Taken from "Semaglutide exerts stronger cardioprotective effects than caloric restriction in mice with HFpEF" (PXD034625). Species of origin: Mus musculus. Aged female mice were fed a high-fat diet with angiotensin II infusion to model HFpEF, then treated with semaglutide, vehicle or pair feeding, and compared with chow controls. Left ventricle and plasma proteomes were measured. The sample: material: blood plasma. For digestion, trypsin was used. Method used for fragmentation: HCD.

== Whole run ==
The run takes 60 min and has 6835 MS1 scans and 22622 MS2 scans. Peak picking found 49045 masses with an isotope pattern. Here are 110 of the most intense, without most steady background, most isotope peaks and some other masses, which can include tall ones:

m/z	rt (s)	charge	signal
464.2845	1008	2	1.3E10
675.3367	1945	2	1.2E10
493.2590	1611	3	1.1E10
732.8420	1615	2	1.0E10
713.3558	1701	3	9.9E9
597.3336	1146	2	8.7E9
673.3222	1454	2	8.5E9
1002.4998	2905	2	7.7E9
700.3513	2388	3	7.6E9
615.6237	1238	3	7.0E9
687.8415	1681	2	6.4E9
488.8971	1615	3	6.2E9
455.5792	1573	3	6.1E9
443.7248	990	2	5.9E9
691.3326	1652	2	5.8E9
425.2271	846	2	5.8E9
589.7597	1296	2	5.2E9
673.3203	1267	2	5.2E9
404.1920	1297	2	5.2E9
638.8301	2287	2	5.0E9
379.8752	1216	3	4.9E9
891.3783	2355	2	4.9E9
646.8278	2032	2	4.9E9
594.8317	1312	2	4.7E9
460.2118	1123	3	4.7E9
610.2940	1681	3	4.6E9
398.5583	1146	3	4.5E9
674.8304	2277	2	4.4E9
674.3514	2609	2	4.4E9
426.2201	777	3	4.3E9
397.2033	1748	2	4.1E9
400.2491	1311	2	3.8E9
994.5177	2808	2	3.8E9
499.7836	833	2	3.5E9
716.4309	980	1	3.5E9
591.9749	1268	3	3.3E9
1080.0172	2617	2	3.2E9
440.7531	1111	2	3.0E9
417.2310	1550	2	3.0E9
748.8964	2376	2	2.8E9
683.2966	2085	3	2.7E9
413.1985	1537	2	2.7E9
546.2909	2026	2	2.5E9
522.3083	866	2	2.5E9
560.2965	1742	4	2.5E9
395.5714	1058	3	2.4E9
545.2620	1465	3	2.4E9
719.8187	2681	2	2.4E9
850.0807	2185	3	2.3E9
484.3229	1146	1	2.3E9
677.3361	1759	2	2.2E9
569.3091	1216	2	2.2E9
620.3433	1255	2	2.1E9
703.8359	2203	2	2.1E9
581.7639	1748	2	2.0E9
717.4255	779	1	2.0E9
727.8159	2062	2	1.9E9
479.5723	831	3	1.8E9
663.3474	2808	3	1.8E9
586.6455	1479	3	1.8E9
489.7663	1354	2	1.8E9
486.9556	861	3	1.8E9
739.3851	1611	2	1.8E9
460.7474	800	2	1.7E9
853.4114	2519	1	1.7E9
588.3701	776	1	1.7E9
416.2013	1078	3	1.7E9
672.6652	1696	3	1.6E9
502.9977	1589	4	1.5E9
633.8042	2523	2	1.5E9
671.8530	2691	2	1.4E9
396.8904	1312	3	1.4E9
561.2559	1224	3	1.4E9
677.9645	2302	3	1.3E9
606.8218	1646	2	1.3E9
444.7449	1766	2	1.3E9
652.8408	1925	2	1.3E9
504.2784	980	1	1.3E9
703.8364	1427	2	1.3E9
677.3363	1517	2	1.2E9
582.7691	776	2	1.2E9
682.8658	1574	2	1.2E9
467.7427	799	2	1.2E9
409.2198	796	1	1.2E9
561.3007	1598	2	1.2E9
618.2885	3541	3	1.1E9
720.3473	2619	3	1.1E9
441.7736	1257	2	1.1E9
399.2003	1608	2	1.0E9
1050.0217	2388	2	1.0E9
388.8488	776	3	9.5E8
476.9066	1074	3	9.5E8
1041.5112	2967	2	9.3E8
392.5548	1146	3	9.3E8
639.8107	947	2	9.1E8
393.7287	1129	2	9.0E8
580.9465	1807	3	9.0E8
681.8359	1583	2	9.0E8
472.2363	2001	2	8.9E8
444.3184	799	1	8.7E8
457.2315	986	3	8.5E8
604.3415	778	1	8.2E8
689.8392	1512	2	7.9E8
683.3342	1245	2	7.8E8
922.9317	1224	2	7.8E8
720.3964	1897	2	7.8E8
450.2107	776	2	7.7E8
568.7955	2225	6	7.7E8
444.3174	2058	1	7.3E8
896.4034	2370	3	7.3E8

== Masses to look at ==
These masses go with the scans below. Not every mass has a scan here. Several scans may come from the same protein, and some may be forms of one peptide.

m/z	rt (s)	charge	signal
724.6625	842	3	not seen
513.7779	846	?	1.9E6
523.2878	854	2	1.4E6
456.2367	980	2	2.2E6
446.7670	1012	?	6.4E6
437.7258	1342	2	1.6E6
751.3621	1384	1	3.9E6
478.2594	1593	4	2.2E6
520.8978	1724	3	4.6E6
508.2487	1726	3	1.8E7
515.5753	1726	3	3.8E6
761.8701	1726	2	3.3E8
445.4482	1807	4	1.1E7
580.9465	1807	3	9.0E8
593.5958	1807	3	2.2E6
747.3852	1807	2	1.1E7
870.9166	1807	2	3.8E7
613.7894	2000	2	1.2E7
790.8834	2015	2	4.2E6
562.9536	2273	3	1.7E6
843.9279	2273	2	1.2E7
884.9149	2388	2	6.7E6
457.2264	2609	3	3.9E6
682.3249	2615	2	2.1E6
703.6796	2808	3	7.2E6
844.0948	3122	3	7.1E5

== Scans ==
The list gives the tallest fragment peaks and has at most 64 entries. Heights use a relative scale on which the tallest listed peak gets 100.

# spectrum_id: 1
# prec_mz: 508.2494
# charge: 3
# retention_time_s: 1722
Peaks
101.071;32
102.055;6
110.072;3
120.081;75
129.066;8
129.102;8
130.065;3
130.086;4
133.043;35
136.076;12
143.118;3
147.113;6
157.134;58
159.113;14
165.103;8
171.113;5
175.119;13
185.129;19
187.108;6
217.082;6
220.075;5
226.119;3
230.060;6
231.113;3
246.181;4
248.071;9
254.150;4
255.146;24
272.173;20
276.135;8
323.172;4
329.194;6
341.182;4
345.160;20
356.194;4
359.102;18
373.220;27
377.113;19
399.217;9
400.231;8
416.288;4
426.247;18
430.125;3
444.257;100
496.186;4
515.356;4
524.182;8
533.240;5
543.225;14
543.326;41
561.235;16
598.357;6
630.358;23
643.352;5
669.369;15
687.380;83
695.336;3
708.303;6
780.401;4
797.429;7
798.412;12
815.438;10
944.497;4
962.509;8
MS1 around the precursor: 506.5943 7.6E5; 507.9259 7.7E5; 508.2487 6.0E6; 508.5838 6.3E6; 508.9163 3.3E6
Interpreted peaks: y1 +R 175.12, y2 +P 272.17, y3 +T 373.22, y4 +A 444.26, y5 +V 543.33, y6 +S 630.36, y7 +G 687.38, y8 +Q 815.44, y9 +F 962.51, b2 +AL 185.13, b3 +C[Carbamidomethyl] 345.16, b5 +SE 561.24, b6 +F 708.30, y2-NH3 255.15, y3-NH3 356.19, y4-H2O 426.25, y7-H2O 669.37, y8-H2O 797.43, y8-NH3 798.41, y8-H2O 2+ 399.22, y9-H2O 944.50, b5-H2O 543.23, a2 157.13, a5 533.24, int(VA-CO) 143.12, int(SV-CO) 159.11, int(VA) 171.11, int(SV) 187.11, int(SE) 217.08, int(C[Carbamidomethyl]S-CO) 220.08, int(C[Carbamidomethyl]S-H2O) 230.06, int(C[Carbamidomethyl]S) 248.07, int(FQ) 276.14, int(C[Carbamidomethyl]SE-H2O) 359.10, int(C[Carbamidomethyl]SE) 377.11, int(C[Carbamidomethyl]SEF) 524.18, immonium Q 101.07, immonium E 102.06, immonium F 120.08, immonium C(cam) 133.04
Sequences that fit: {"ALC[Carbamidomethyl]SEFQGSVATPR": "99%"}
From: Mannose-binding protein C (Mbl2, P41317)

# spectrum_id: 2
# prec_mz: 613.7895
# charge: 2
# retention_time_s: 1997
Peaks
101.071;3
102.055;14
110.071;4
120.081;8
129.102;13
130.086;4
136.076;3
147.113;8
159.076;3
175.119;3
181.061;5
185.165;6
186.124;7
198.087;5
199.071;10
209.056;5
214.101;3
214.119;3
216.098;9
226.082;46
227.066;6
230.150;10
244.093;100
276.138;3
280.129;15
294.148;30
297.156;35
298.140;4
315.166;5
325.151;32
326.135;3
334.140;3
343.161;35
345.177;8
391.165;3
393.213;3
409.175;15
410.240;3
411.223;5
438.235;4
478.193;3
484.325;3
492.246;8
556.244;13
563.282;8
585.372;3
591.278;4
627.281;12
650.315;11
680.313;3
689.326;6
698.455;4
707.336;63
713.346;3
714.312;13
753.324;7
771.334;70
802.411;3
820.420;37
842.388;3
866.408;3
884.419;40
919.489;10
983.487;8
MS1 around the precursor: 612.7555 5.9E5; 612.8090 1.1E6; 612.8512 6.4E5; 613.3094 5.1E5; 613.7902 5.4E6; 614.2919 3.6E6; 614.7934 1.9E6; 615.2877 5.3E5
Interpreted peaks: y1 +K 147.11, y2 +M[Oxidation] 294.15, y3 +D 409.18, y4 +F 556.24, y5 +A 627.28, y6 +S 714.31, y7 +G 771.33, y8 +L 884.42, y9 +V 983.49, y9 2+ 492.25, b2 +EN 244.09, b3 +V 343.16, y1-H2O 129.10, y1-NH3 130.09, y2-CH4SO 230.15, y2-H2O 276.14, y3-CH4SO 345.18, y3-H2O 391.17, y5-CH4SO 563.28, y6-CH4SO 650.32, y7-CH4SO 707.34, y7-H2O 753.32, y8-CH4SO 820.42, y8-H2O 866.41, y9-CH4SO 919.49, b2-H2O 226.08, b2-NH3 227.07, b3-H2O 325.15, b3-NH3 326.14, b4-H2O 438.24, a1 102.06, a2 216.10, a3 315.17, int(SA) 159.08, int(NV-CO) 186.12, int(NV) 214.12, int(AFD) 334.14, immonium F 120.08
Sequences that fit: {"ENVLGSAFDM[Oxidation]K": "99%"}
From: Platelet-activating factor acetylhydrolase (Pla2g7, Q60963)

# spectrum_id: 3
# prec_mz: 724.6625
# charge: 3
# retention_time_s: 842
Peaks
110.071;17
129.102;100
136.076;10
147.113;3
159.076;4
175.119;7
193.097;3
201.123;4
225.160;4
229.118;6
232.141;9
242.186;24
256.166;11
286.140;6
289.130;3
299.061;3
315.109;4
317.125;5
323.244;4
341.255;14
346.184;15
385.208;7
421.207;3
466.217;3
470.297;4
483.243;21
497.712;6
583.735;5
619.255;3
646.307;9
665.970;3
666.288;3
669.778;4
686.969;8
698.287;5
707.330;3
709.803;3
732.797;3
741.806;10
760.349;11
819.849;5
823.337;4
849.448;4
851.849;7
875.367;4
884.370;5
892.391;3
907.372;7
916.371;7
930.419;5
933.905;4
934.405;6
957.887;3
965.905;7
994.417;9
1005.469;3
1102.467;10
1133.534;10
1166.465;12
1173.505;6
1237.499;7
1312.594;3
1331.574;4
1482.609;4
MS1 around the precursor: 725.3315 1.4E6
Interpreted peaks: y1 +R 175.12, y2 +G 232.14, y3 +N 346.18, y4 +H 483.24, y5 +Y 646.31, y6 +N 760.35, y8 +SM[Oxidation] 994.42, y8 2+ 497.71, y10 +GD 1166.47, y10 2+ 583.74, y11 +A 1237.50, y11 2+ 619.26, y12 2+ +T 669.78, y13 2+ +G 698.29, y14 +S 1482.61, y14 2+ 741.81, y15 2+ +Y 823.34, y16 2+ +G 851.85, y17 2+ +E 916.37, y18 2+ +V 965.91, y19 3+ +K 686.97, b2 +LK 242.19, b3 +V 341.26, b4 +E 470.30, y4-NH3 466.22, y8-CH4SO 930.42, y10-CH4SO 1102.47, y11-CH4SO 1173.51, y13-CH4SO 1331.57, y13-CH4SO 2+ 666.29, y14-CH4SO 2+ 709.80, y14-H2O 2+ 732.80, y16-CH4SO 2+ 819.85, y17-CH4SO 2+ 884.37, y18-CH4SO 2+ 933.91, b2-NH3 225.16, b3-H2O 323.24, int(GT) 159.08, int(VE-CO) 201.12, int(VE) 229.12, int(VEG) 286.14, immonium H 110.07, immonium Y 136.08, y18-CH4SO 2+ isotope 934.41
Sequences that fit: {"LKVEGYSGTAGDSM[Oxidation]NYHNGR": "99%"}
From: Tenascin (Tnc, Q80YX1)

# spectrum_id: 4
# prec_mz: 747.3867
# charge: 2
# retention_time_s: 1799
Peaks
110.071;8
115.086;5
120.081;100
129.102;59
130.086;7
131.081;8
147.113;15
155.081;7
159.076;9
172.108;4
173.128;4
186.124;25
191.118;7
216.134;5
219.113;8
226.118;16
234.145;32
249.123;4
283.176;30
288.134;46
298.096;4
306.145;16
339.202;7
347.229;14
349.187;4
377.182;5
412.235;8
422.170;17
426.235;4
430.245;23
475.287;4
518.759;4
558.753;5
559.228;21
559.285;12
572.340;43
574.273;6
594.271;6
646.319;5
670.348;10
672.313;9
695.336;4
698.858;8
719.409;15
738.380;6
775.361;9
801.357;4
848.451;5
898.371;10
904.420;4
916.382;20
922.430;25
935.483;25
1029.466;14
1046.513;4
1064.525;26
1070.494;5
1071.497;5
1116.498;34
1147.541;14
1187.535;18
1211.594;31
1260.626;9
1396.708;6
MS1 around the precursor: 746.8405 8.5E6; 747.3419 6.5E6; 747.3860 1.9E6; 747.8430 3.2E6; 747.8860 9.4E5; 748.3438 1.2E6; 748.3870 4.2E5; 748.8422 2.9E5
Interpreted peaks: y1 +K 147.11, y2 +S 234.15, y3 +I 347.23, y4 +Q 475.29, y5 +P 572.34, y6 +F 719.41, y7 +E 848.45, y8 +S 935.48, y9 +E 1064.53, y10 +F 1211.59, y11 2+ +K 670.35, y12 +G 1396.71, y12 2+ 698.86, b2 +PG 155.08, b3 +K 283.18, b4 +F 430.25, b5 +E 559.29, b6 +S 646.32, b7 +E 775.36, b8 +F 922.43, b10 +PQ 1147.54, b10 2+ 574.27, b11 +I 1260.63, y1-H2O 129.10, y1-NH3 130.09, y2-H2O 216.13, y9-H2O 1046.51, b4-H2O 412.24, b8-H2O 904.42, p-H2O 2+ 738.38, int(GK) 186.12, int(PQ) 226.12, int(PQI) 339.20, int(PQIS) 426.24, immonium F 120.08
Sequences that fit: {"PGKFESEFPQISK": "99%"}
From: Histidine-rich glycoprotein (Hrg, Q9ESB3)

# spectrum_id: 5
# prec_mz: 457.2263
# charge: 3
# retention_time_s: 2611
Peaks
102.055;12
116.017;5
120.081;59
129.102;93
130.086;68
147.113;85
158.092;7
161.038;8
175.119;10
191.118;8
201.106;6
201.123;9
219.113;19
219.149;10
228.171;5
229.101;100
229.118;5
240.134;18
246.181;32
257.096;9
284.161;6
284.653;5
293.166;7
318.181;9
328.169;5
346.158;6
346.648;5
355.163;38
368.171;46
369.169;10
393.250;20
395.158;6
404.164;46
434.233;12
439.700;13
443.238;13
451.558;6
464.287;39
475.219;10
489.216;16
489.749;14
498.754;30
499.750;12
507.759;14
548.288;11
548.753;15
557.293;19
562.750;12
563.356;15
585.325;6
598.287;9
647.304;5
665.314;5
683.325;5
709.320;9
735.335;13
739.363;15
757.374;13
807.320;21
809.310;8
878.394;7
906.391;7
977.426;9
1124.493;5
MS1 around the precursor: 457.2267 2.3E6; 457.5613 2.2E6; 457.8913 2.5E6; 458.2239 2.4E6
Interpreted peaks: no ion series assigned
Sequences that fit: unidentified

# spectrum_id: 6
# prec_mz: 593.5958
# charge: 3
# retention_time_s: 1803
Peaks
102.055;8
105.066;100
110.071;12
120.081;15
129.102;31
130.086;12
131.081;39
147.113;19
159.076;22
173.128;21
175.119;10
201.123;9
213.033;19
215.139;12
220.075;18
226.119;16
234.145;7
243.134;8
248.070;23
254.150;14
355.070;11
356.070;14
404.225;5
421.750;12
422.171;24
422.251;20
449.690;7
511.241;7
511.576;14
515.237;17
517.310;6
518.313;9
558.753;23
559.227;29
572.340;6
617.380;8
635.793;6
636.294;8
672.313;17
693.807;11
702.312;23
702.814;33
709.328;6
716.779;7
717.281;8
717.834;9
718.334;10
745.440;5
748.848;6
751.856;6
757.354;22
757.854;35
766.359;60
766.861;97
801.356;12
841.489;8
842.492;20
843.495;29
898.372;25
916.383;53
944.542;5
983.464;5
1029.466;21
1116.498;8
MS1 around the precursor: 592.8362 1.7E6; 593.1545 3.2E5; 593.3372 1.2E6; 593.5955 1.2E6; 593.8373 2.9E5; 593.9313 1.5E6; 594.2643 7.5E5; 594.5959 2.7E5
Interpreted peaks: y1 +K 147.11, y2 +S 234.15, y5 +PQI 572.34, y12 2+ 717.83, y13 2+ +P 766.36, y13 3+ 511.24, b2 +SC[Carbamidomethyl] 248.07, b12 2+ 716.78, y1-H2O 129.10, y1-NH3 130.09, y13-H2O 2+ 757.35, a2 220.08, immonium E 102.06, immonium F 120.08, b12 2+ isotope 717.28, y12 2+ isotope 718.33, y13-H2O 2+ isotope 757.85, y13 2+ isotope 766.86
Sequences that fit: {"SC[Carbamidomethyl]PGKFESEFPQISK plus a calcium ion in place of two protons (+37.947 Da), site not determined": "40%", "another sequence or form": "60%"}
From: Histidine-rich glycoprotein (Hrg, Q9ESB3), if the peptide is right

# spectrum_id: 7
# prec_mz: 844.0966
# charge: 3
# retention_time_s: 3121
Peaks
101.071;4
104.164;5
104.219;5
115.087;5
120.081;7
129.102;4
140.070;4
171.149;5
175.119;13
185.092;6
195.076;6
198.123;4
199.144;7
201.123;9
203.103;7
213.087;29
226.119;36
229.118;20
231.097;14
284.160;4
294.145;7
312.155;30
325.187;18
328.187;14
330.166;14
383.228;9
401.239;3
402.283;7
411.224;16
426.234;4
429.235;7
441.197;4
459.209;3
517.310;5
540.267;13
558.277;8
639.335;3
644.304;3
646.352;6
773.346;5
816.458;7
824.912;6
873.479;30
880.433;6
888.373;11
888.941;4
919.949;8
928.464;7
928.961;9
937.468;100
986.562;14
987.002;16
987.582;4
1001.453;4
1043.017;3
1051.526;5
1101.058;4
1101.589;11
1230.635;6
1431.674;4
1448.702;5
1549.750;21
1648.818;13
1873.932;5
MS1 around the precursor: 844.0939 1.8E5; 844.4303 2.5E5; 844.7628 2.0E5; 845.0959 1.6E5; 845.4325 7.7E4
Interpreted peaks: y1 +R 175.12, y3 +VK 402.28, y4 +D 517.31, y5 +E 646.35, y7 +GL 816.46, y8 +G 873.48, y9 +I 986.56, y10 +D 1101.59, y11 +E 1230.64, y12 +W[Dioxidation] 1448.70, y13 +T 1549.75, y14 +V 1648.82, y14 2+ 824.91, y15 2+ +Q 888.94, y16 +P 1873.93, y16 2+ 937.47, y17 2+ +V 987.00, y18 2+ +E 1051.53, y19 2+ +V 1101.06, b2 +ET 231.10, b3 +V 330.17, b4 +V 429.24, b5 +E 558.28, y12-NH3 1431.67, y15-NH3 2+ 880.43, y16-H2O 2+ 928.46, y16-NH3 2+ 928.96, y18-NH3 2+ 1043.02, b2-H2O 213.09, b3-H2O 312.16, b4-H2O 411.22, b5-H2O 540.27, b6-H2O 639.34, a2 203.10, a4 401.24, int(VV-CO) 171.15, int(PQ-CO) 198.12, int(VV) 199.14, int(TV) 201.12, int(PQ) 226.12, int(VE) 229.12, int(VPQ) 325.19, int(VVE) 328.19, int(PQVT) 426.23, int(PQVTW[Dioxidation]) 644.30, int(PQVTW[Dioxidation]E) 773.35, immonium Q 101.07
Sequences that fit: {"ETVVEVPQVTW[Dioxidation]EDIGGLEDVKR": "90%"}
From: Transitional endoplasmic reticulum ATPase (Vcp, Q01853)

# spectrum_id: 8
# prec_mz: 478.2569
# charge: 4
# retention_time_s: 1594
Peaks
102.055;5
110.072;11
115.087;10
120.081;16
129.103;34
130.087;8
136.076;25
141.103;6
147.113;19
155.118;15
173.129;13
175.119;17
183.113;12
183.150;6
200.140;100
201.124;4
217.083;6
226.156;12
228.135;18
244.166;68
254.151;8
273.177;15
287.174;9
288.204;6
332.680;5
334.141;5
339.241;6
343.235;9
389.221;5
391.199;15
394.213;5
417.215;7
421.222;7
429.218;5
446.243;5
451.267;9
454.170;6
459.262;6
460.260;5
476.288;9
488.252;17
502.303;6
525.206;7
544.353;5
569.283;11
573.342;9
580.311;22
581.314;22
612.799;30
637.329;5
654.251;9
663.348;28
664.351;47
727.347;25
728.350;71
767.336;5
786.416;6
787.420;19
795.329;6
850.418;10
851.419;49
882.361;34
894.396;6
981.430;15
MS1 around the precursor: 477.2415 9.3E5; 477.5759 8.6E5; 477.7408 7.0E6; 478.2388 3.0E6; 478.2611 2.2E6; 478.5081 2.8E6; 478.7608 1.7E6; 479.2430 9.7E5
Interpreted peaks: y1 +K 147.11, y2 +P 244.17, y3 +V 343.24, y11 2+ 569.28, y12 2+ +S 612.80, b4 476.29, b5 +P 573.34, b5 2+ 287.17, y1-H2O 129.10, y1-NH3 130.09, y2-H2O 226.16, b4-NH3 459.26, int(KYAP) 460.26, immonium E 102.06, immonium H 110.07, immonium Y 136.08
Sequences that fit: {"IKYAPISGGDHAEIDVPK": "90%"}
From: Tenascin (Tnc, Q80YX1)

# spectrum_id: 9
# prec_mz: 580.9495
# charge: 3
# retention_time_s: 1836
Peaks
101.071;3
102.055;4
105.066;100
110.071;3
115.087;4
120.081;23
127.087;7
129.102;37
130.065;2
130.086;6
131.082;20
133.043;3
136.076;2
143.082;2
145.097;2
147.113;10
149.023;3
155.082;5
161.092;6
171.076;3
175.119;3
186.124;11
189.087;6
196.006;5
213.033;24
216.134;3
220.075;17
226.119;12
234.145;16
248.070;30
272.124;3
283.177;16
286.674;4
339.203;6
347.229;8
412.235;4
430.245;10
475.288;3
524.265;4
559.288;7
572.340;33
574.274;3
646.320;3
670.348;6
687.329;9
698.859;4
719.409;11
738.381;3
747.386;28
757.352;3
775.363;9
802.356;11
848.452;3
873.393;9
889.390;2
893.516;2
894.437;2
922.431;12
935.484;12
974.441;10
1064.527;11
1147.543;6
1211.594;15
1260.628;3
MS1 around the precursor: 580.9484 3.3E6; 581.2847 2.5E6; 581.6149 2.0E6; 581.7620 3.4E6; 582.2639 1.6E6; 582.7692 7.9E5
Against scan 4, this peptide measures about 247.07 Da heavier. The two peak together, so the shorter may have broken off the longer in the ion source. Shared peaks include scan 4's y5, y6, y7, y8, y9, y10, y11 2+ and y12 2+.
Interpreted peaks: y1 +K 147.11, y2 +S 234.15, y3 +I 347.23, y4 +Q 475.29, y5 +P 572.34, y5 2+ 286.67, y6 +F 719.41, y7 +E 848.45, y8 +S 935.48, y9 +E 1064.53, y10 +F 1211.59, y11 2+ +K 670.35, y12 2+ +G 698.86, y13 2+ +P 747.39, b2 +SC[Carbamidomethyl] 248.07, y1-H2O 129.10, y1-NH3 130.09, y2-H2O 216.13, y13-H2O 2+ 738.38, a2 220.08, int(PGK) 283.18, int(PQI) 339.20, int(PGKF) 430.25, int(PGKFE) 559.29, int(PGKFES) 646.32, immonium Q 101.07, immonium E 102.06, immonium F 120.08, immonium C(cam) 133.04
Sequences that fit: {"SC[Carbamidomethyl]PGKFESEFPQISK": "99%"}
From: Histidine-rich glycoprotein (Hrg, Q9ESB3)
Another precursor seems to contribute: TSTADYAMFR/2 at m/z 581.76, with y1 175.12, b2 189.09, y4 524.27, y5 687.33, y6 802.36, y7 873.39, y8 974.44

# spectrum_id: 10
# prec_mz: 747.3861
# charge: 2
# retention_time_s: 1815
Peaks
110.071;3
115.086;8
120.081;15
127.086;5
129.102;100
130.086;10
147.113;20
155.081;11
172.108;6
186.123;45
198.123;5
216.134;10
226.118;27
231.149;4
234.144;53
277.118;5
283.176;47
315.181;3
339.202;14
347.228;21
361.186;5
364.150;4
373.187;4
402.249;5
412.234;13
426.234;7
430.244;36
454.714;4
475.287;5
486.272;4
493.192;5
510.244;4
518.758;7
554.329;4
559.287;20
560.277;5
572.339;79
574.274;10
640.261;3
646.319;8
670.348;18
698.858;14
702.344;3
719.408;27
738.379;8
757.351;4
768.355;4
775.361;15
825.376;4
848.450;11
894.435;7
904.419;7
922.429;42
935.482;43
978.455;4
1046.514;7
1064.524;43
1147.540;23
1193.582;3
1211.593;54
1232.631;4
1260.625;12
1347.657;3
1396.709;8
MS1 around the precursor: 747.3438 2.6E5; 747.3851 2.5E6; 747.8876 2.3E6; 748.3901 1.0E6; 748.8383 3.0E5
The same precursor as scan 4 and at about the same time. Recurring here: that scan's y6, y7, y8, y9, y10, y11 2+, y12 and y12 2+.
Interpreted peaks: y1 +K 147.11, y2 +S 234.14, y3 +I 347.23, y4 +Q 475.29, y5 +P 572.34, y6 +F 719.41, y7 +E 848.45, y8 +S 935.48, y9 +E 1064.52, y10 +F 1211.59, y11 2+ +K 670.35, y12 +G 1396.71, y12 2+ 698.86, b2 +PG 155.08, b3 +K 283.18, b4 +F 430.24, b5 +E 559.29, b6 +S 646.32, b7 +E 775.36, b8 +F 922.43, b9 2+ +P 510.24, b10 +Q 1147.54, b10 2+ 574.27, b11 +I 1260.63, b12 +S 1347.66, y1-H2O 129.10, y1-NH3 130.09, y2-H2O 216.13, y5-H2O 554.33, y9-H2O 1046.51, y10-H2O 1193.58, b4-H2O 412.23, b7-H2O 757.35, b8-H2O 904.42, a2 127.09, a4 402.25, a8 894.44, a11 1232.63, p-H2O 2+ 738.38, int(GK) 186.12, int(PQ-CO) 198.12, int(PQ) 226.12, int(FE) 277.12, int(PQI) 339.20, int(FES) 364.15, int(FPQ) 373.19, int(PQIS) 426.23, int(FPQI) 486.27, int(FESE) 493.19, immonium F 120.08
Sequences that fit: {"PGKFESEFPQISK": "99%"}
From: Histidine-rich glycoprotein (Hrg, Q9ESB3)

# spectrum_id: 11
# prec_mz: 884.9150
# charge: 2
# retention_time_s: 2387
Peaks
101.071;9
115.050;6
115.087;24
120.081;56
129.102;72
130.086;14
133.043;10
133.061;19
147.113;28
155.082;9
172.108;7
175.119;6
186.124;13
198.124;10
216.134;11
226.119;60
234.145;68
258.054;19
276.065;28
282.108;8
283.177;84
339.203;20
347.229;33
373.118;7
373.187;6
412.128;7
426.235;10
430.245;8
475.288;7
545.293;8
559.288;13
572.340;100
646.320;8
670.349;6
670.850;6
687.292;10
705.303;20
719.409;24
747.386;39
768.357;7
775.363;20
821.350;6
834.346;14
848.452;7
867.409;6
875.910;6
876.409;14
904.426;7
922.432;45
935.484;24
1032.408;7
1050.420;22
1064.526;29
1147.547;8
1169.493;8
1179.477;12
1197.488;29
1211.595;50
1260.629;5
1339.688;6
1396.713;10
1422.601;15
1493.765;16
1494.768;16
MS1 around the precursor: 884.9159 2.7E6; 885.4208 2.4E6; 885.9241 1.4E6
Relative to scan 9, this peptide measures about 27.99 Da heavier. The peaks in common include that scan's y5, y6, y7, y8, y9, y10, y11 2+ and y13 2+. Shifted by that mass: that scan's b2 to 276.07.
Interpreted peaks: y1 +K 147.11, y2 +S 234.15, y3 +I 347.23, y4 +Q 475.29, y5 +P 572.34, y6 +F 719.41, y7 +E 848.45, y8 +S 935.48, y9 +E 1064.53, y10 +F 1211.60, y11 +K 1339.69, y11 2+ 670.35, y12 +G 1396.71, y13 +P 1493.77, y13 2+ 747.39, b2 +[Formyl]-SC[Carbamidomethyl] 276.07, b3 +P 373.12, b6 +GKF 705.30, b7 +E 834.35, b9 +SE 1050.42, b10 +F 1197.49, b12 +PQ 1422.60, y1-H2O 129.10, y1-NH3 130.09, y2-H2O 216.13, b2-H2O 258.05, b4-H2O 412.13, b6-H2O 687.29, b9-H2O 1032.41, b10-H2O 1179.48, a10 1169.49, p-H2O 2+ 875.91, p-NH3 2+ 876.41, int(PG) 155.08, int(GK) 186.12, int(PQ-CO) 198.12, int(PQ) 226.12, int(PGK) 283.18, int(PQI) 339.20, int(FPQ) 373.19, int(PQIS) 426.24, int(PGKF) 430.25, int(PGKFE) 559.29, int(PGKFES) 646.32, immonium Q 101.07, immonium F 120.08, immonium C(cam) 133.04, y11 2+ isotope 670.85, y13 isotope 1494.77
Sequences that fit: {"[Formyl]-SC[Carbamidomethyl]PGKFESEFPQISK": "50%", "S[Formyl]C[Carbamidomethyl]PGKFESEFPQISK": "40%"}
From: Histidine-rich glycoprotein (Hrg, Q9ESB3)

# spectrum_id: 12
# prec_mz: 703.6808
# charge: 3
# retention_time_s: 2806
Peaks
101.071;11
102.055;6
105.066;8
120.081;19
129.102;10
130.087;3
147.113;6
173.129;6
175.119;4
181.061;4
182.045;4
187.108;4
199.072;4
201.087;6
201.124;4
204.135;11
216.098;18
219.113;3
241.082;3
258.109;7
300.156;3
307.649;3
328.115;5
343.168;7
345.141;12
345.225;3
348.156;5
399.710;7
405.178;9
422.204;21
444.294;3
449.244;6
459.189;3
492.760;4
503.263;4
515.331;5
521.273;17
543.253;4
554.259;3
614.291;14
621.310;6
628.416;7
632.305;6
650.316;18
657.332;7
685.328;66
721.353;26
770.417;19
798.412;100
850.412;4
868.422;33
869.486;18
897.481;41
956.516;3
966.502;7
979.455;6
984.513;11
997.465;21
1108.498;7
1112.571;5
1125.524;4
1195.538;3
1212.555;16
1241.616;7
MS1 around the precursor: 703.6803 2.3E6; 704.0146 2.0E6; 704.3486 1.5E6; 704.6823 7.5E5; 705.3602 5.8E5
Interpreted peaks: y1 +K 147.11, y2 +G 204.14, y3 +W[Dioxidation] 422.20, y4 +V 521.27, y5 +E 650.32, y6 +A 721.35, y7 +F 868.42, y8 +E 997.47, y9 +Q 1125.52, y10 +S 1212.56, b4 543.25, b5 +A 614.29, b5 2+ 307.65, b6 +A 685.33, b6 2+ 343.17, b7 +L 798.41, b7 2+ 399.71, b8 +V 897.48, b8 2+ 449.24, b9 +S 984.51, b9 2+ 492.76, b10 +Q 1112.57, b11 +E 1241.62, b11 2+ 621.31, y1-H2O 129.10, y1-NH3 130.09, y2-NH3 187.11, y3-NH3 405.18, y4-H2O 503.26, y5-H2O 632.31, y7-H2O 850.41, y8-H2O 979.46, y9-NH3 1108.50, y9-H2O 2+ 554.26, y10-NH3 1195.54, b9-H2O 966.50, a6 657.33, a7 770.42, a8 869.49, a9 956.52, int(EA) 201.09, int(SQ) 216.10, int(FA) 219.11, int(QE) 258.11, int(AEV) 300.16, int(SQE) 345.14, int(EFA) 348.16, immonium Q 101.07, immonium E 102.06, immonium F 120.08
Sequences that fit: {"RQEEAALVSQEFAEVW[Dioxidation]GK": "90%"}
From: Angiotensin-converting enzyme (Ace, P09470)

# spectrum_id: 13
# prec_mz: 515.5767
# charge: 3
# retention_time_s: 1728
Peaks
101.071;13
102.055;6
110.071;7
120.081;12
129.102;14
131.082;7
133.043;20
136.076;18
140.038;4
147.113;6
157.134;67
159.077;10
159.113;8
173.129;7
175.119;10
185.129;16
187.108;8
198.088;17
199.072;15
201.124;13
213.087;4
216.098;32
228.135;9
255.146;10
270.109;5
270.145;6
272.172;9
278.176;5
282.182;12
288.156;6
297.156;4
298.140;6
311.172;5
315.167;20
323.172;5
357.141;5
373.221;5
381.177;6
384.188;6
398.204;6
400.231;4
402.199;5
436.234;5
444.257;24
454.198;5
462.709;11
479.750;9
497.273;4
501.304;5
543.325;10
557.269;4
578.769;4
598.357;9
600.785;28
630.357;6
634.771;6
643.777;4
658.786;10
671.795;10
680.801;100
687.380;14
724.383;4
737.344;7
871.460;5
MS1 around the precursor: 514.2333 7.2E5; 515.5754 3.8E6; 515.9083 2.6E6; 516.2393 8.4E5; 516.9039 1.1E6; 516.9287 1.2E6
Compared with scan 1, this peptide measures about 21.98 Da heavier. The peaks in common include that scan's b2, y1, y2, y3, y4, y5, y6 and y7.
Interpreted peaks: y1 +R 175.12, y2 +P 272.17, y3 +T 373.22, y4 +A 444.26, y5 +V 543.33, y6 +S 630.36, y7 +G 687.38, y10 2+ +E[Cation:Na]FQ 557.27, y11 2+ +S 600.79, y12 2+ +C[Carbamidomethyl] 680.80, y13 2+ +L 737.34, b2 +AL 185.13, y2-NH3 255.15, y12-H2O 2+ 671.80, a2 157.13, int(SV-CO) 159.11, int(SV) 187.11, int(ATP) 270.15, int(GSVA) 315.17, immonium Q 101.07, immonium F 120.08, immonium C(cam) 133.04
Sequences that fit: {"ALC[Carbamidomethyl]SEFQGSVATPR and a sodium ion in place of a proton (+21.982 Da), position not fixed by the fragments": "90%"}
From: Mannose-binding protein C (Mbl2, P41317)

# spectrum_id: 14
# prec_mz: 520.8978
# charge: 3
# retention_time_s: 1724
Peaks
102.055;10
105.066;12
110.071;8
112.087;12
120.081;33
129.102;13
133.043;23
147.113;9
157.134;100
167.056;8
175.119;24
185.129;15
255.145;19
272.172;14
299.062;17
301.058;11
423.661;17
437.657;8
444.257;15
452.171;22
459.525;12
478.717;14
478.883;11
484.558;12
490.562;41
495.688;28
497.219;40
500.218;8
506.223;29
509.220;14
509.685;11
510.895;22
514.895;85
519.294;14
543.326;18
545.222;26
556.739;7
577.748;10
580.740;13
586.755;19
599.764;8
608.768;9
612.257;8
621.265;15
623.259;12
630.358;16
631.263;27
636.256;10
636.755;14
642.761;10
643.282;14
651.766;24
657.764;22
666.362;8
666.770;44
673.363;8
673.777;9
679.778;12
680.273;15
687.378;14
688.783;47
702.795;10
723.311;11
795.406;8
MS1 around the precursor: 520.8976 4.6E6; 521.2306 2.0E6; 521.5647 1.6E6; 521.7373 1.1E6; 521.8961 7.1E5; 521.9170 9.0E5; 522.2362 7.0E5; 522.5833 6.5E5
Against scan 1, this peptide measures about 37.95 Da heavier. Shared peaks include scan 1's b2, y1, y2, y4, y5, y6 and y7.
Interpreted peaks: y1 +R 175.12, y2 +P 272.17, y4 +AT 444.26, y5 +V 543.33, y6 +S 630.36, y7 +G 687.38, y11 2+ 608.77, y12 2+ +C[Carbamidomethyl] 688.78, y12 3+ 459.53, y13 3+ +L 497.22, b2 +AL 185.13, y2-NH3 255.15, y10-NH3 2+ 556.74, y11-H2O 2+ 599.76, y12-H2O 2+ 679.78, y12-NH3 2+ 680.27, a2 157.13, p-H2O 3+ 514.90, immonium R-NH3 112.09, immonium F 120.08, immonium C(cam) 133.04
Sequences that fit: {"ALC[Carbamidomethyl]SEFQGSVATPR, carrying a calcium ion in place of two protons (+37.947 Da) at an undetermined site": "90%"}
From: Mannose-binding protein C (Mbl2, P41317)

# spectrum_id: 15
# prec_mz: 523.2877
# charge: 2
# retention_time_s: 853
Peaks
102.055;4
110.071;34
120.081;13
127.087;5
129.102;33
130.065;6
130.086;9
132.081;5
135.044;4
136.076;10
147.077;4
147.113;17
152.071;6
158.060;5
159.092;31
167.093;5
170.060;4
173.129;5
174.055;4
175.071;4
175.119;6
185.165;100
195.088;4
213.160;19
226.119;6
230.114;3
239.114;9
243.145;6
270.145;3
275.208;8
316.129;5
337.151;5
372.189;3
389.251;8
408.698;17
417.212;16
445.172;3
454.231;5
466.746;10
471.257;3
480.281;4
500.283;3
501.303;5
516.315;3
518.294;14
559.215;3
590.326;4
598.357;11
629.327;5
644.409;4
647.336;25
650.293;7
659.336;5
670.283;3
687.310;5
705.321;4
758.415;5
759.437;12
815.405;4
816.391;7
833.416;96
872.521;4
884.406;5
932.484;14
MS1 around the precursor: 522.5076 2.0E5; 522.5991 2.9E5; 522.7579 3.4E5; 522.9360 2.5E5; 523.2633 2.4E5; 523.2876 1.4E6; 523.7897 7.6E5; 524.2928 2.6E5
Interpreted peaks: y1 +K 147.11, y2 +K 275.21, y3 +N 389.25, y4 +E 518.29, y5 +E 647.34, y6 +W 833.42, y6 2+ 417.21, y7 +V 932.48, y7 2+ 466.75, b2 +LV 213.16, y1-H2O 129.10, y1-NH3 130.09, y4-H2O 500.28, y5-H2O 629.33, y6-H2O 815.41, y6-NH3 816.39, y6-NH3 2+ 408.70, a2 185.17, int(NK) 243.15, int(WE) 316.13, int(ENK) 372.19, int(WEE) 445.17, int(WEEN) 559.22, immonium E 102.06, immonium W 159.09
Sequences that fit: {"LVWEENKK": "99%"}
From: Protein CTLA-2-alpha (Ctla2a, P12399)

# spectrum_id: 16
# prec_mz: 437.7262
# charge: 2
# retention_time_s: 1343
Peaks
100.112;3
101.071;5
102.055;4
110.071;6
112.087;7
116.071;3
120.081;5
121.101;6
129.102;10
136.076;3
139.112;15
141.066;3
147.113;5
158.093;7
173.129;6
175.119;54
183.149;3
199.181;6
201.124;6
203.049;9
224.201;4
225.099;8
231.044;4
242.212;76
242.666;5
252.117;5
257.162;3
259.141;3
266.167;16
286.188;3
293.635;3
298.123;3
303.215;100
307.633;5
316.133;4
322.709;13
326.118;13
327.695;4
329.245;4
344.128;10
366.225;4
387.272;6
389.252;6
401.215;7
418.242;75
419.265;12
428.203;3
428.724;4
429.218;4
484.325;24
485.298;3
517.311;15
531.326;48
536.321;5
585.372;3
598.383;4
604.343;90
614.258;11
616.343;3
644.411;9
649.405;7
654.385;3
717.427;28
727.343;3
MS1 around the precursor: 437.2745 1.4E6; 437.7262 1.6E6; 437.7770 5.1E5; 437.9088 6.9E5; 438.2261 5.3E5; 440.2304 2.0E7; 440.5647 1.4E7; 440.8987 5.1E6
Interpreted peaks: y1 +R 175.12, y2 +K 303.22, y3 +D 418.24, y4 +I 531.33, y4 2+ 266.17, y5 +L 644.41, y5 2+ 322.71, y6 2+ +S 366.23, b2 +C[Pyro-carbamidomethyl]S 231.04, b3 +L 344.13, y1-NH3 158.09, y2-NH3 286.19, y3-NH3 401.22, y4-H2O 2+ 257.16, b3-H2O 326.12, a2 203.05, a3 316.13, p-H2O 2+ 428.72, p-NH3 2+ 429.22, int(SL-CO) 173.13, int(SL) 201.12, immonium R-NH3 112.09
Sequences that fit: {"C[Pyro-carbamidomethyl]SLIDKR": "90%"}
From: CD166 antigen (Alcam, Q61490)

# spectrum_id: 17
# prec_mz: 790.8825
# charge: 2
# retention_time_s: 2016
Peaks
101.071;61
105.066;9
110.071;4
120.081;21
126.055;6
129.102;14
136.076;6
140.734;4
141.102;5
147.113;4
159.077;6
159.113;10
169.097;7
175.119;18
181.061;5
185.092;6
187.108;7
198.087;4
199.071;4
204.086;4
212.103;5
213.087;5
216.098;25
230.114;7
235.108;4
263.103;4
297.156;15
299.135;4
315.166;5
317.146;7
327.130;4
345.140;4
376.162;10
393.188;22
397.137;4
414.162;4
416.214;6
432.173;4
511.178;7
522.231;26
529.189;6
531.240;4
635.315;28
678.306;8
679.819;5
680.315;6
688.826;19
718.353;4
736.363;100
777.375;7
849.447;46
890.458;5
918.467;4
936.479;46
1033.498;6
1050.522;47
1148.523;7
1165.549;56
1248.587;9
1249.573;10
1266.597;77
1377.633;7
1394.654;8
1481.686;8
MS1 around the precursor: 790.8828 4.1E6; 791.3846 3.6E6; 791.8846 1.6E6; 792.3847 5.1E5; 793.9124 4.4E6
Interpreted peaks: y1 +R 175.12, y2 +W[Dioxidation] 393.19, y3 +E 522.23, y4 +L 635.32, y5 +T 736.36, y6 +I 849.45, y7 +S 936.48, y8 +N 1050.52, y9 +D 1165.55, y10 +T 1266.60, y11 +Q 1394.65, y12 +S 1481.69, b2 +VS 187.11, b3 +Q 315.17, b4 +T 416.21, b5 +D 531.24, y2-NH3 376.16, y5-H2O 718.35, y7-H2O 918.47, y8-NH3 1033.50, y9-NH3 1148.52, y10-H2O 1248.59, y10-NH3 1249.57, y11-NH3 1377.63, y11-H2O 2+ 688.83, b2-H2O 169.10, b3-H2O 297.16, a2 159.11, int(SQ-H2O) 198.09, int(QT-H2O) 212.10, int(SQ) 216.10, int(QT) 230.11, int(SQT-H2O) 299.14, int(SQT) 317.15, int(QTD-H2O) 327.13, int(QTD) 345.14, int(SQTD) 432.17, immonium Q 101.07
Sequences that fit: {"VSQTDNSITLEW[Dioxidation]R": "90%"}
From: Tenascin (Tnc, Q80YX1)

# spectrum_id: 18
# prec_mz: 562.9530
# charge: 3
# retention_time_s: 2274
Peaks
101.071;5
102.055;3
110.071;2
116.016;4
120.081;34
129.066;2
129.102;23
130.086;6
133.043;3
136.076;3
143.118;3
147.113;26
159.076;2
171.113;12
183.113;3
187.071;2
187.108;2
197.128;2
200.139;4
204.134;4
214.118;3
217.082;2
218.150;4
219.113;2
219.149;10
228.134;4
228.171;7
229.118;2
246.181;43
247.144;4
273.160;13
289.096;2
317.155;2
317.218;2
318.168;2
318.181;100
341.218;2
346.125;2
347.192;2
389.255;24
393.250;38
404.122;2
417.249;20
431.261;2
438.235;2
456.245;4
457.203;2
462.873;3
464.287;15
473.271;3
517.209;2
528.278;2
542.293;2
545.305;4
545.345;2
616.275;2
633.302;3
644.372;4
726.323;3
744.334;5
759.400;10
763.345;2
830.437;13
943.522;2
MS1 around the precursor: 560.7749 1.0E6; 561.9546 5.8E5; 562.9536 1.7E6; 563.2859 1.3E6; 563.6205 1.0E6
Interpreted peaks: y1 +K 147.11, y2 +G 204.13, y3 +L 317.22, y4 +N 431.26, y5 +N 545.31, y6 +V 644.37, y7 +D 759.40, y8 +A 830.44, y9 +L 943.52, b2 +QV 228.13, b3 +I 341.22, b4 +D 456.25, b5 +C[Carbamidomethyl] 616.28, b6 +Q 744.33, y1-H2O 129.10, y1-NH3 130.09, y2-NH3 187.11, y5-NH3 528.28, b4-H2O 438.24, b6-H2O 726.32, a1 101.07, a2 200.14, int(DC[Carbamidomethyl]Q) 404.12, int(IDC[Carbamidomethyl]Q) 517.21, immonium C(cam) 133.04
Sequences that fit: {"QVIDC[Carbamidomethyl]QLADVNNLGK": "99%"}
From: Cytosol aminopeptidase (Lap3, Q9CPY7)

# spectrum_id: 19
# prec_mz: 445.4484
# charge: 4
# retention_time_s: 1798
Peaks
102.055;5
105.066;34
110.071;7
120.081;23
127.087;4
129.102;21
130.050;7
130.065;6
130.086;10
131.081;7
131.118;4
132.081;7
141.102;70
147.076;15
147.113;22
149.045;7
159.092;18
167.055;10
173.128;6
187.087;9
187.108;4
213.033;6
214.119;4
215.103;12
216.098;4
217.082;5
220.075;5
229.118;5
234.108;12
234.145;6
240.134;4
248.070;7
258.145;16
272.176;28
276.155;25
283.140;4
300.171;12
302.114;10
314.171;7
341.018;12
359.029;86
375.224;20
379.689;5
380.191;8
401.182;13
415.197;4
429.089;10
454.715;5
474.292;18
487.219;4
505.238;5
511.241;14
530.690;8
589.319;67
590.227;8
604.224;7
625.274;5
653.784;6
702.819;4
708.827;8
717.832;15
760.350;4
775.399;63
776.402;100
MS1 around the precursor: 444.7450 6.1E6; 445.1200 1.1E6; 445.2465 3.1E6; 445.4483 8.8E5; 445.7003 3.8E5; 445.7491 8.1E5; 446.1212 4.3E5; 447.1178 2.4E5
Interpreted peaks: y1 +K 147.11, y2 +S 234.15, y8 2+ 487.22, y10 2+ +FE 625.27, y12 2+ +GK 717.83, y13 3+ +P 511.24, b2 +SC[Carbamidomethyl] 248.07, b9 2+ 530.69, b10 2+ +F 604.22, y1-H2O 129.10, y1-NH3 130.09, y12-H2O 2+ 708.83, a2 220.08, immonium E 102.06, immonium F 120.08
Sequences that fit: {"SC[Carbamidomethyl]PGKFESEFPQISK with a calcium ion in place of two protons (+37.947 Da); the site is not settled": "40%", "another sequence or form": "60%"}
From: Histidine-rich glycoprotein (Hrg, Q9ESB3), if the peptide is right

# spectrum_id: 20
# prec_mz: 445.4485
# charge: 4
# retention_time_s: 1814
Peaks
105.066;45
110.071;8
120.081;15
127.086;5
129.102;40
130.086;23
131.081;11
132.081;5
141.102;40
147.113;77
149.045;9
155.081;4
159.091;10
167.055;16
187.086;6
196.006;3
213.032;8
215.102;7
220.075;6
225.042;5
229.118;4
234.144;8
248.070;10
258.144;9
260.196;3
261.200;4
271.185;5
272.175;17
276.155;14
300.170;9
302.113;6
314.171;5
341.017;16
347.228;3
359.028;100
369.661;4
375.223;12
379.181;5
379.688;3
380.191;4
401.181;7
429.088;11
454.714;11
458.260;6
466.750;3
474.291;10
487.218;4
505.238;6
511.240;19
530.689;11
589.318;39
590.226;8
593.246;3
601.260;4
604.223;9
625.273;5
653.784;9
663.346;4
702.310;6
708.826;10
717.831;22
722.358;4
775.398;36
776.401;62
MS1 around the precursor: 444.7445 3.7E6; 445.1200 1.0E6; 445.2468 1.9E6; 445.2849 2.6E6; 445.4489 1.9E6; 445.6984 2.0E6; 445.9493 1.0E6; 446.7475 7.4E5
Relative to scan 9, this peptide measures about 37.94 Da heavier. The peaks in common include that scan's b2, y1, y2 and y3. Moved by the same mass, divided by the ion's charge: scan 9's y12 2+ to 717.83.
Interpreted peaks: y1 +K 147.11, y2 +S 234.14, y3 +I 347.23, y8 2+ 487.22, y10 2+ +FE 625.27, y12 2+ +GK 717.83, y13 3+ +P 511.24, b2 +SC[Carbamidomethyl] 248.07, b9 2+ 530.69, b10 2+ +F 604.22, y1-H2O 129.10, y1-NH3 130.09, y4-NH3 458.26, y12-H2O 2+ 708.83, a2 220.08, immonium F 120.08
Sequences that fit: {"SC[Carbamidomethyl]PGKFESEFPQISK with a calcium ion in place of two protons (+37.947 Da) (unlocalised)": "90%"}
From: Histidine-rich glycoprotein (Hrg, Q9ESB3)

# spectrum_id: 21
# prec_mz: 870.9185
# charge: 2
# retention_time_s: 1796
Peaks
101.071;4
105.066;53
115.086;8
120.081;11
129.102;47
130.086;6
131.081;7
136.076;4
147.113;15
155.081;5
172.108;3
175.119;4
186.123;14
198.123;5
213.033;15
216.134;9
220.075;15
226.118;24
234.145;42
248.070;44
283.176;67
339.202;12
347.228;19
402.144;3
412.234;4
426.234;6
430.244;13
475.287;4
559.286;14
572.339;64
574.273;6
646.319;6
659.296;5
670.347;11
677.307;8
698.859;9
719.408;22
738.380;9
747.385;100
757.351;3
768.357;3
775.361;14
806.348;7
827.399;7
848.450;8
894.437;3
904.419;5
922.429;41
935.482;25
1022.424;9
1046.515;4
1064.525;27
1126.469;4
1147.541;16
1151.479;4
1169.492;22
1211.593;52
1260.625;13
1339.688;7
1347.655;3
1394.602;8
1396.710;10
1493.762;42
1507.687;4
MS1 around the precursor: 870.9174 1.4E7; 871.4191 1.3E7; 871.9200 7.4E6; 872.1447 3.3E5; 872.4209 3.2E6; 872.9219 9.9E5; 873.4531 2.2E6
Same neutral mass as scan 9, in a different charge state. Shared peaks include scan 9's y6, y7, y8, y9, y10, y11 2+, y12 2+ and y13 2+.
Interpreted peaks: y1 +K 147.11, y2 +S 234.15, y3 +I 347.23, y4 +Q 475.29, y5 +P 572.34, y6 +F 719.41, y7 +E 848.45, y8 +S 935.48, y9 +E 1064.53, y10 +F 1211.59, y11 +K 1339.69, y11 2+ 670.35, y12 +G 1396.71, y12 2+ 698.86, y13 +P 1493.76, y13 2+ 747.39, y14 2+ +C[Carbamidomethyl] 827.40, b2 +SC[Carbamidomethyl] 248.07, b4 +PG 402.14, b6 +KF 677.31, b7 +E 806.35, b9 +SE 1022.42, b10 +F 1169.49, b12 +PQ 1394.60, b13 +I 1507.69, y1-H2O 129.10, y1-NH3 130.09, y2-H2O 216.13, y9-H2O 1046.52, y13-H2O 2+ 738.38, b6-H2O 659.30, b10-H2O 1151.48, a2 220.08, int(PG) 155.08, int(GK) 186.12, int(PQ-CO) 198.12, int(PQ) 226.12, int(PGK) 283.18, int(PQI) 339.20, int(PQIS) 426.23, int(PGKF) 430.24, int(PGKFE) 559.29, int(PGKFES) 646.32, immonium Q 101.07, immonium F 120.08
Sequences that fit: {"SC[Carbamidomethyl]PGKFESEFPQISK": "99%"}
From: Histidine-rich glycoprotein (Hrg, Q9ESB3)

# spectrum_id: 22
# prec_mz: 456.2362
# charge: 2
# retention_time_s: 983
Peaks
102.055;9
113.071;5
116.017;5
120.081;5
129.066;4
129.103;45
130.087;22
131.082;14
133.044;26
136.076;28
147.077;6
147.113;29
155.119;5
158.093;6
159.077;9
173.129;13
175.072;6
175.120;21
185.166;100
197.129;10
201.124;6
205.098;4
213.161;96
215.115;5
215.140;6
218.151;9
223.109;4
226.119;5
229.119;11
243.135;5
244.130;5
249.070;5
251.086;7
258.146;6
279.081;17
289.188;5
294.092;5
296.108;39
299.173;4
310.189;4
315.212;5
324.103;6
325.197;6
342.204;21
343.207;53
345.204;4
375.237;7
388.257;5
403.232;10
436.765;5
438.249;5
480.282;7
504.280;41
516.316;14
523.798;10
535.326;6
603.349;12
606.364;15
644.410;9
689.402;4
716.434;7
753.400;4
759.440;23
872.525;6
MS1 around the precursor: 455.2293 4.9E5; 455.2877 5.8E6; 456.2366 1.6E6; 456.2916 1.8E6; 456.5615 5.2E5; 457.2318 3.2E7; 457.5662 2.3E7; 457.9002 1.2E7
Interpreted peaks: y1 +K 147.11, y3 +LQ 388.26, y4 +F 535.33, y5 +A 606.36, y6 +M[Oxidation] 753.40, b2 +AS 159.08, y1-H2O 129.10, y1-NH3 130.09, y2-NH3 258.15, y6-CH4SO 689.40, a2 131.08, immonium F 120.08
Sequences that fit: {"ASM[Oxidation]AFLQK": "90%"}
From: Platelet-activating factor acetylhydrolase (Pla2g7, Q60963)

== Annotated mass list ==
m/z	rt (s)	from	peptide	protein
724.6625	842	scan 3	LKVEGYSGTAGDSM[Oxidation]NYHNGR	Tnc
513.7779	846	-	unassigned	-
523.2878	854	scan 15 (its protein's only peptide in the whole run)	LVWEENKK	Ctla2a (rests on one peptide)
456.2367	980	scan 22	ASM[Oxidation]AFLQK	Pla2g7
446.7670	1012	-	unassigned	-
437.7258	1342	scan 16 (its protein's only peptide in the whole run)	C[Pyro-carbamidomethyl]SLIDKR	Alcam (rests on one peptide)
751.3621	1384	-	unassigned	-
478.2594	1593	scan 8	IKYAPISGGDHAEIDVPK	Tnc
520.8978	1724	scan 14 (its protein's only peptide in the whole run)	ALC[Carbamidomethyl]SEFQGSVATPR with a calcium ion in place of two protons (+37.947 Da); the site is not settled	Mbl2 (rests on one peptide)
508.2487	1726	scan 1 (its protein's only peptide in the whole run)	ALC[Carbamidomethyl]SEFQGSVATPR	Mbl2 (rests on one peptide)
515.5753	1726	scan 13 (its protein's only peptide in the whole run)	ALC[Carbamidomethyl]SEFQGSVATPR and a sodium ion in place of a proton (+21.982 Da), position not fixed by the fragments	Mbl2 (rests on one peptide)
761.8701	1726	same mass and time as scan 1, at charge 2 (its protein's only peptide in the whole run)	ALC[Carbamidomethyl]SEFQGSVATPR	Mbl2 (rests on one peptide)
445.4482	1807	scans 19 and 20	SC[Carbamidomethyl]PGKFESEFPQISK + a calcium ion in place of two protons (+37.947 Da) (site open)	Hrg
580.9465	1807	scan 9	SC[Carbamidomethyl]PGKFESEFPQISK	Hrg
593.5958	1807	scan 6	SC[Carbamidomethyl]PGKFESEFPQISK with a calcium ion in place of two protons (+37.947 Da); the site is not settled (only a guess)	Hrg, if the peptide is right
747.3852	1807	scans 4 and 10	PGKFESEFPQISK	Hrg
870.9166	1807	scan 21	SC[Carbamidomethyl]PGKFESEFPQISK	Hrg
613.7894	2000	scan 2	ENVLGSAFDM[Oxidation]K	Pla2g7
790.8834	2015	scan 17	VSQTDNSITLEW[Dioxidation]R	Tnc
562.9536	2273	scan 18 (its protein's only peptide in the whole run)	QVIDC[Carbamidomethyl]QLADVNNLGK	Lap3 (rests on one peptide)
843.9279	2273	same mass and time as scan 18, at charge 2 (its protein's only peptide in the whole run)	QVIDC[Carbamidomethyl]QLADVNNLGK	Lap3 (rests on one peptide)
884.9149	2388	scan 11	[Formyl]-SC[Carbamidomethyl]PGKFESEFPQISK (site uncertain)	Hrg
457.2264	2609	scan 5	unassigned	-
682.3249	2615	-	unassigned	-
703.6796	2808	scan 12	RQEEAALVSQEFAEVW[Dioxidation]GK	Ace
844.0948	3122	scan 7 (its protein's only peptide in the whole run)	ETVVEVPQVTW[Dioxidation]EDIGGLEDVKR	Vcp (rests on one peptide)

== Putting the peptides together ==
- Scans 2 and 22: 2 peptides of Platelet-activating factor acetylhydrolase (Pla2g7, Q60963). These scans cover residues 245-255 and 386-393 of its 440 residues.
- Scans 3, 8 and 17: 3 peptides of Tenascin (Tnc, Q80YX1). These scans cover residues 902-914, 925-942 and 2010-2029 of its 2110 residues.
- Scans 4, 9, 10, 11, 20 and 21: 2 peptides of Histidine-rich glycoprotein (Hrg, Q9ESB3). These scans cover residues 503-517 of its 525 residues. Scans 6 and 19 may belong here too.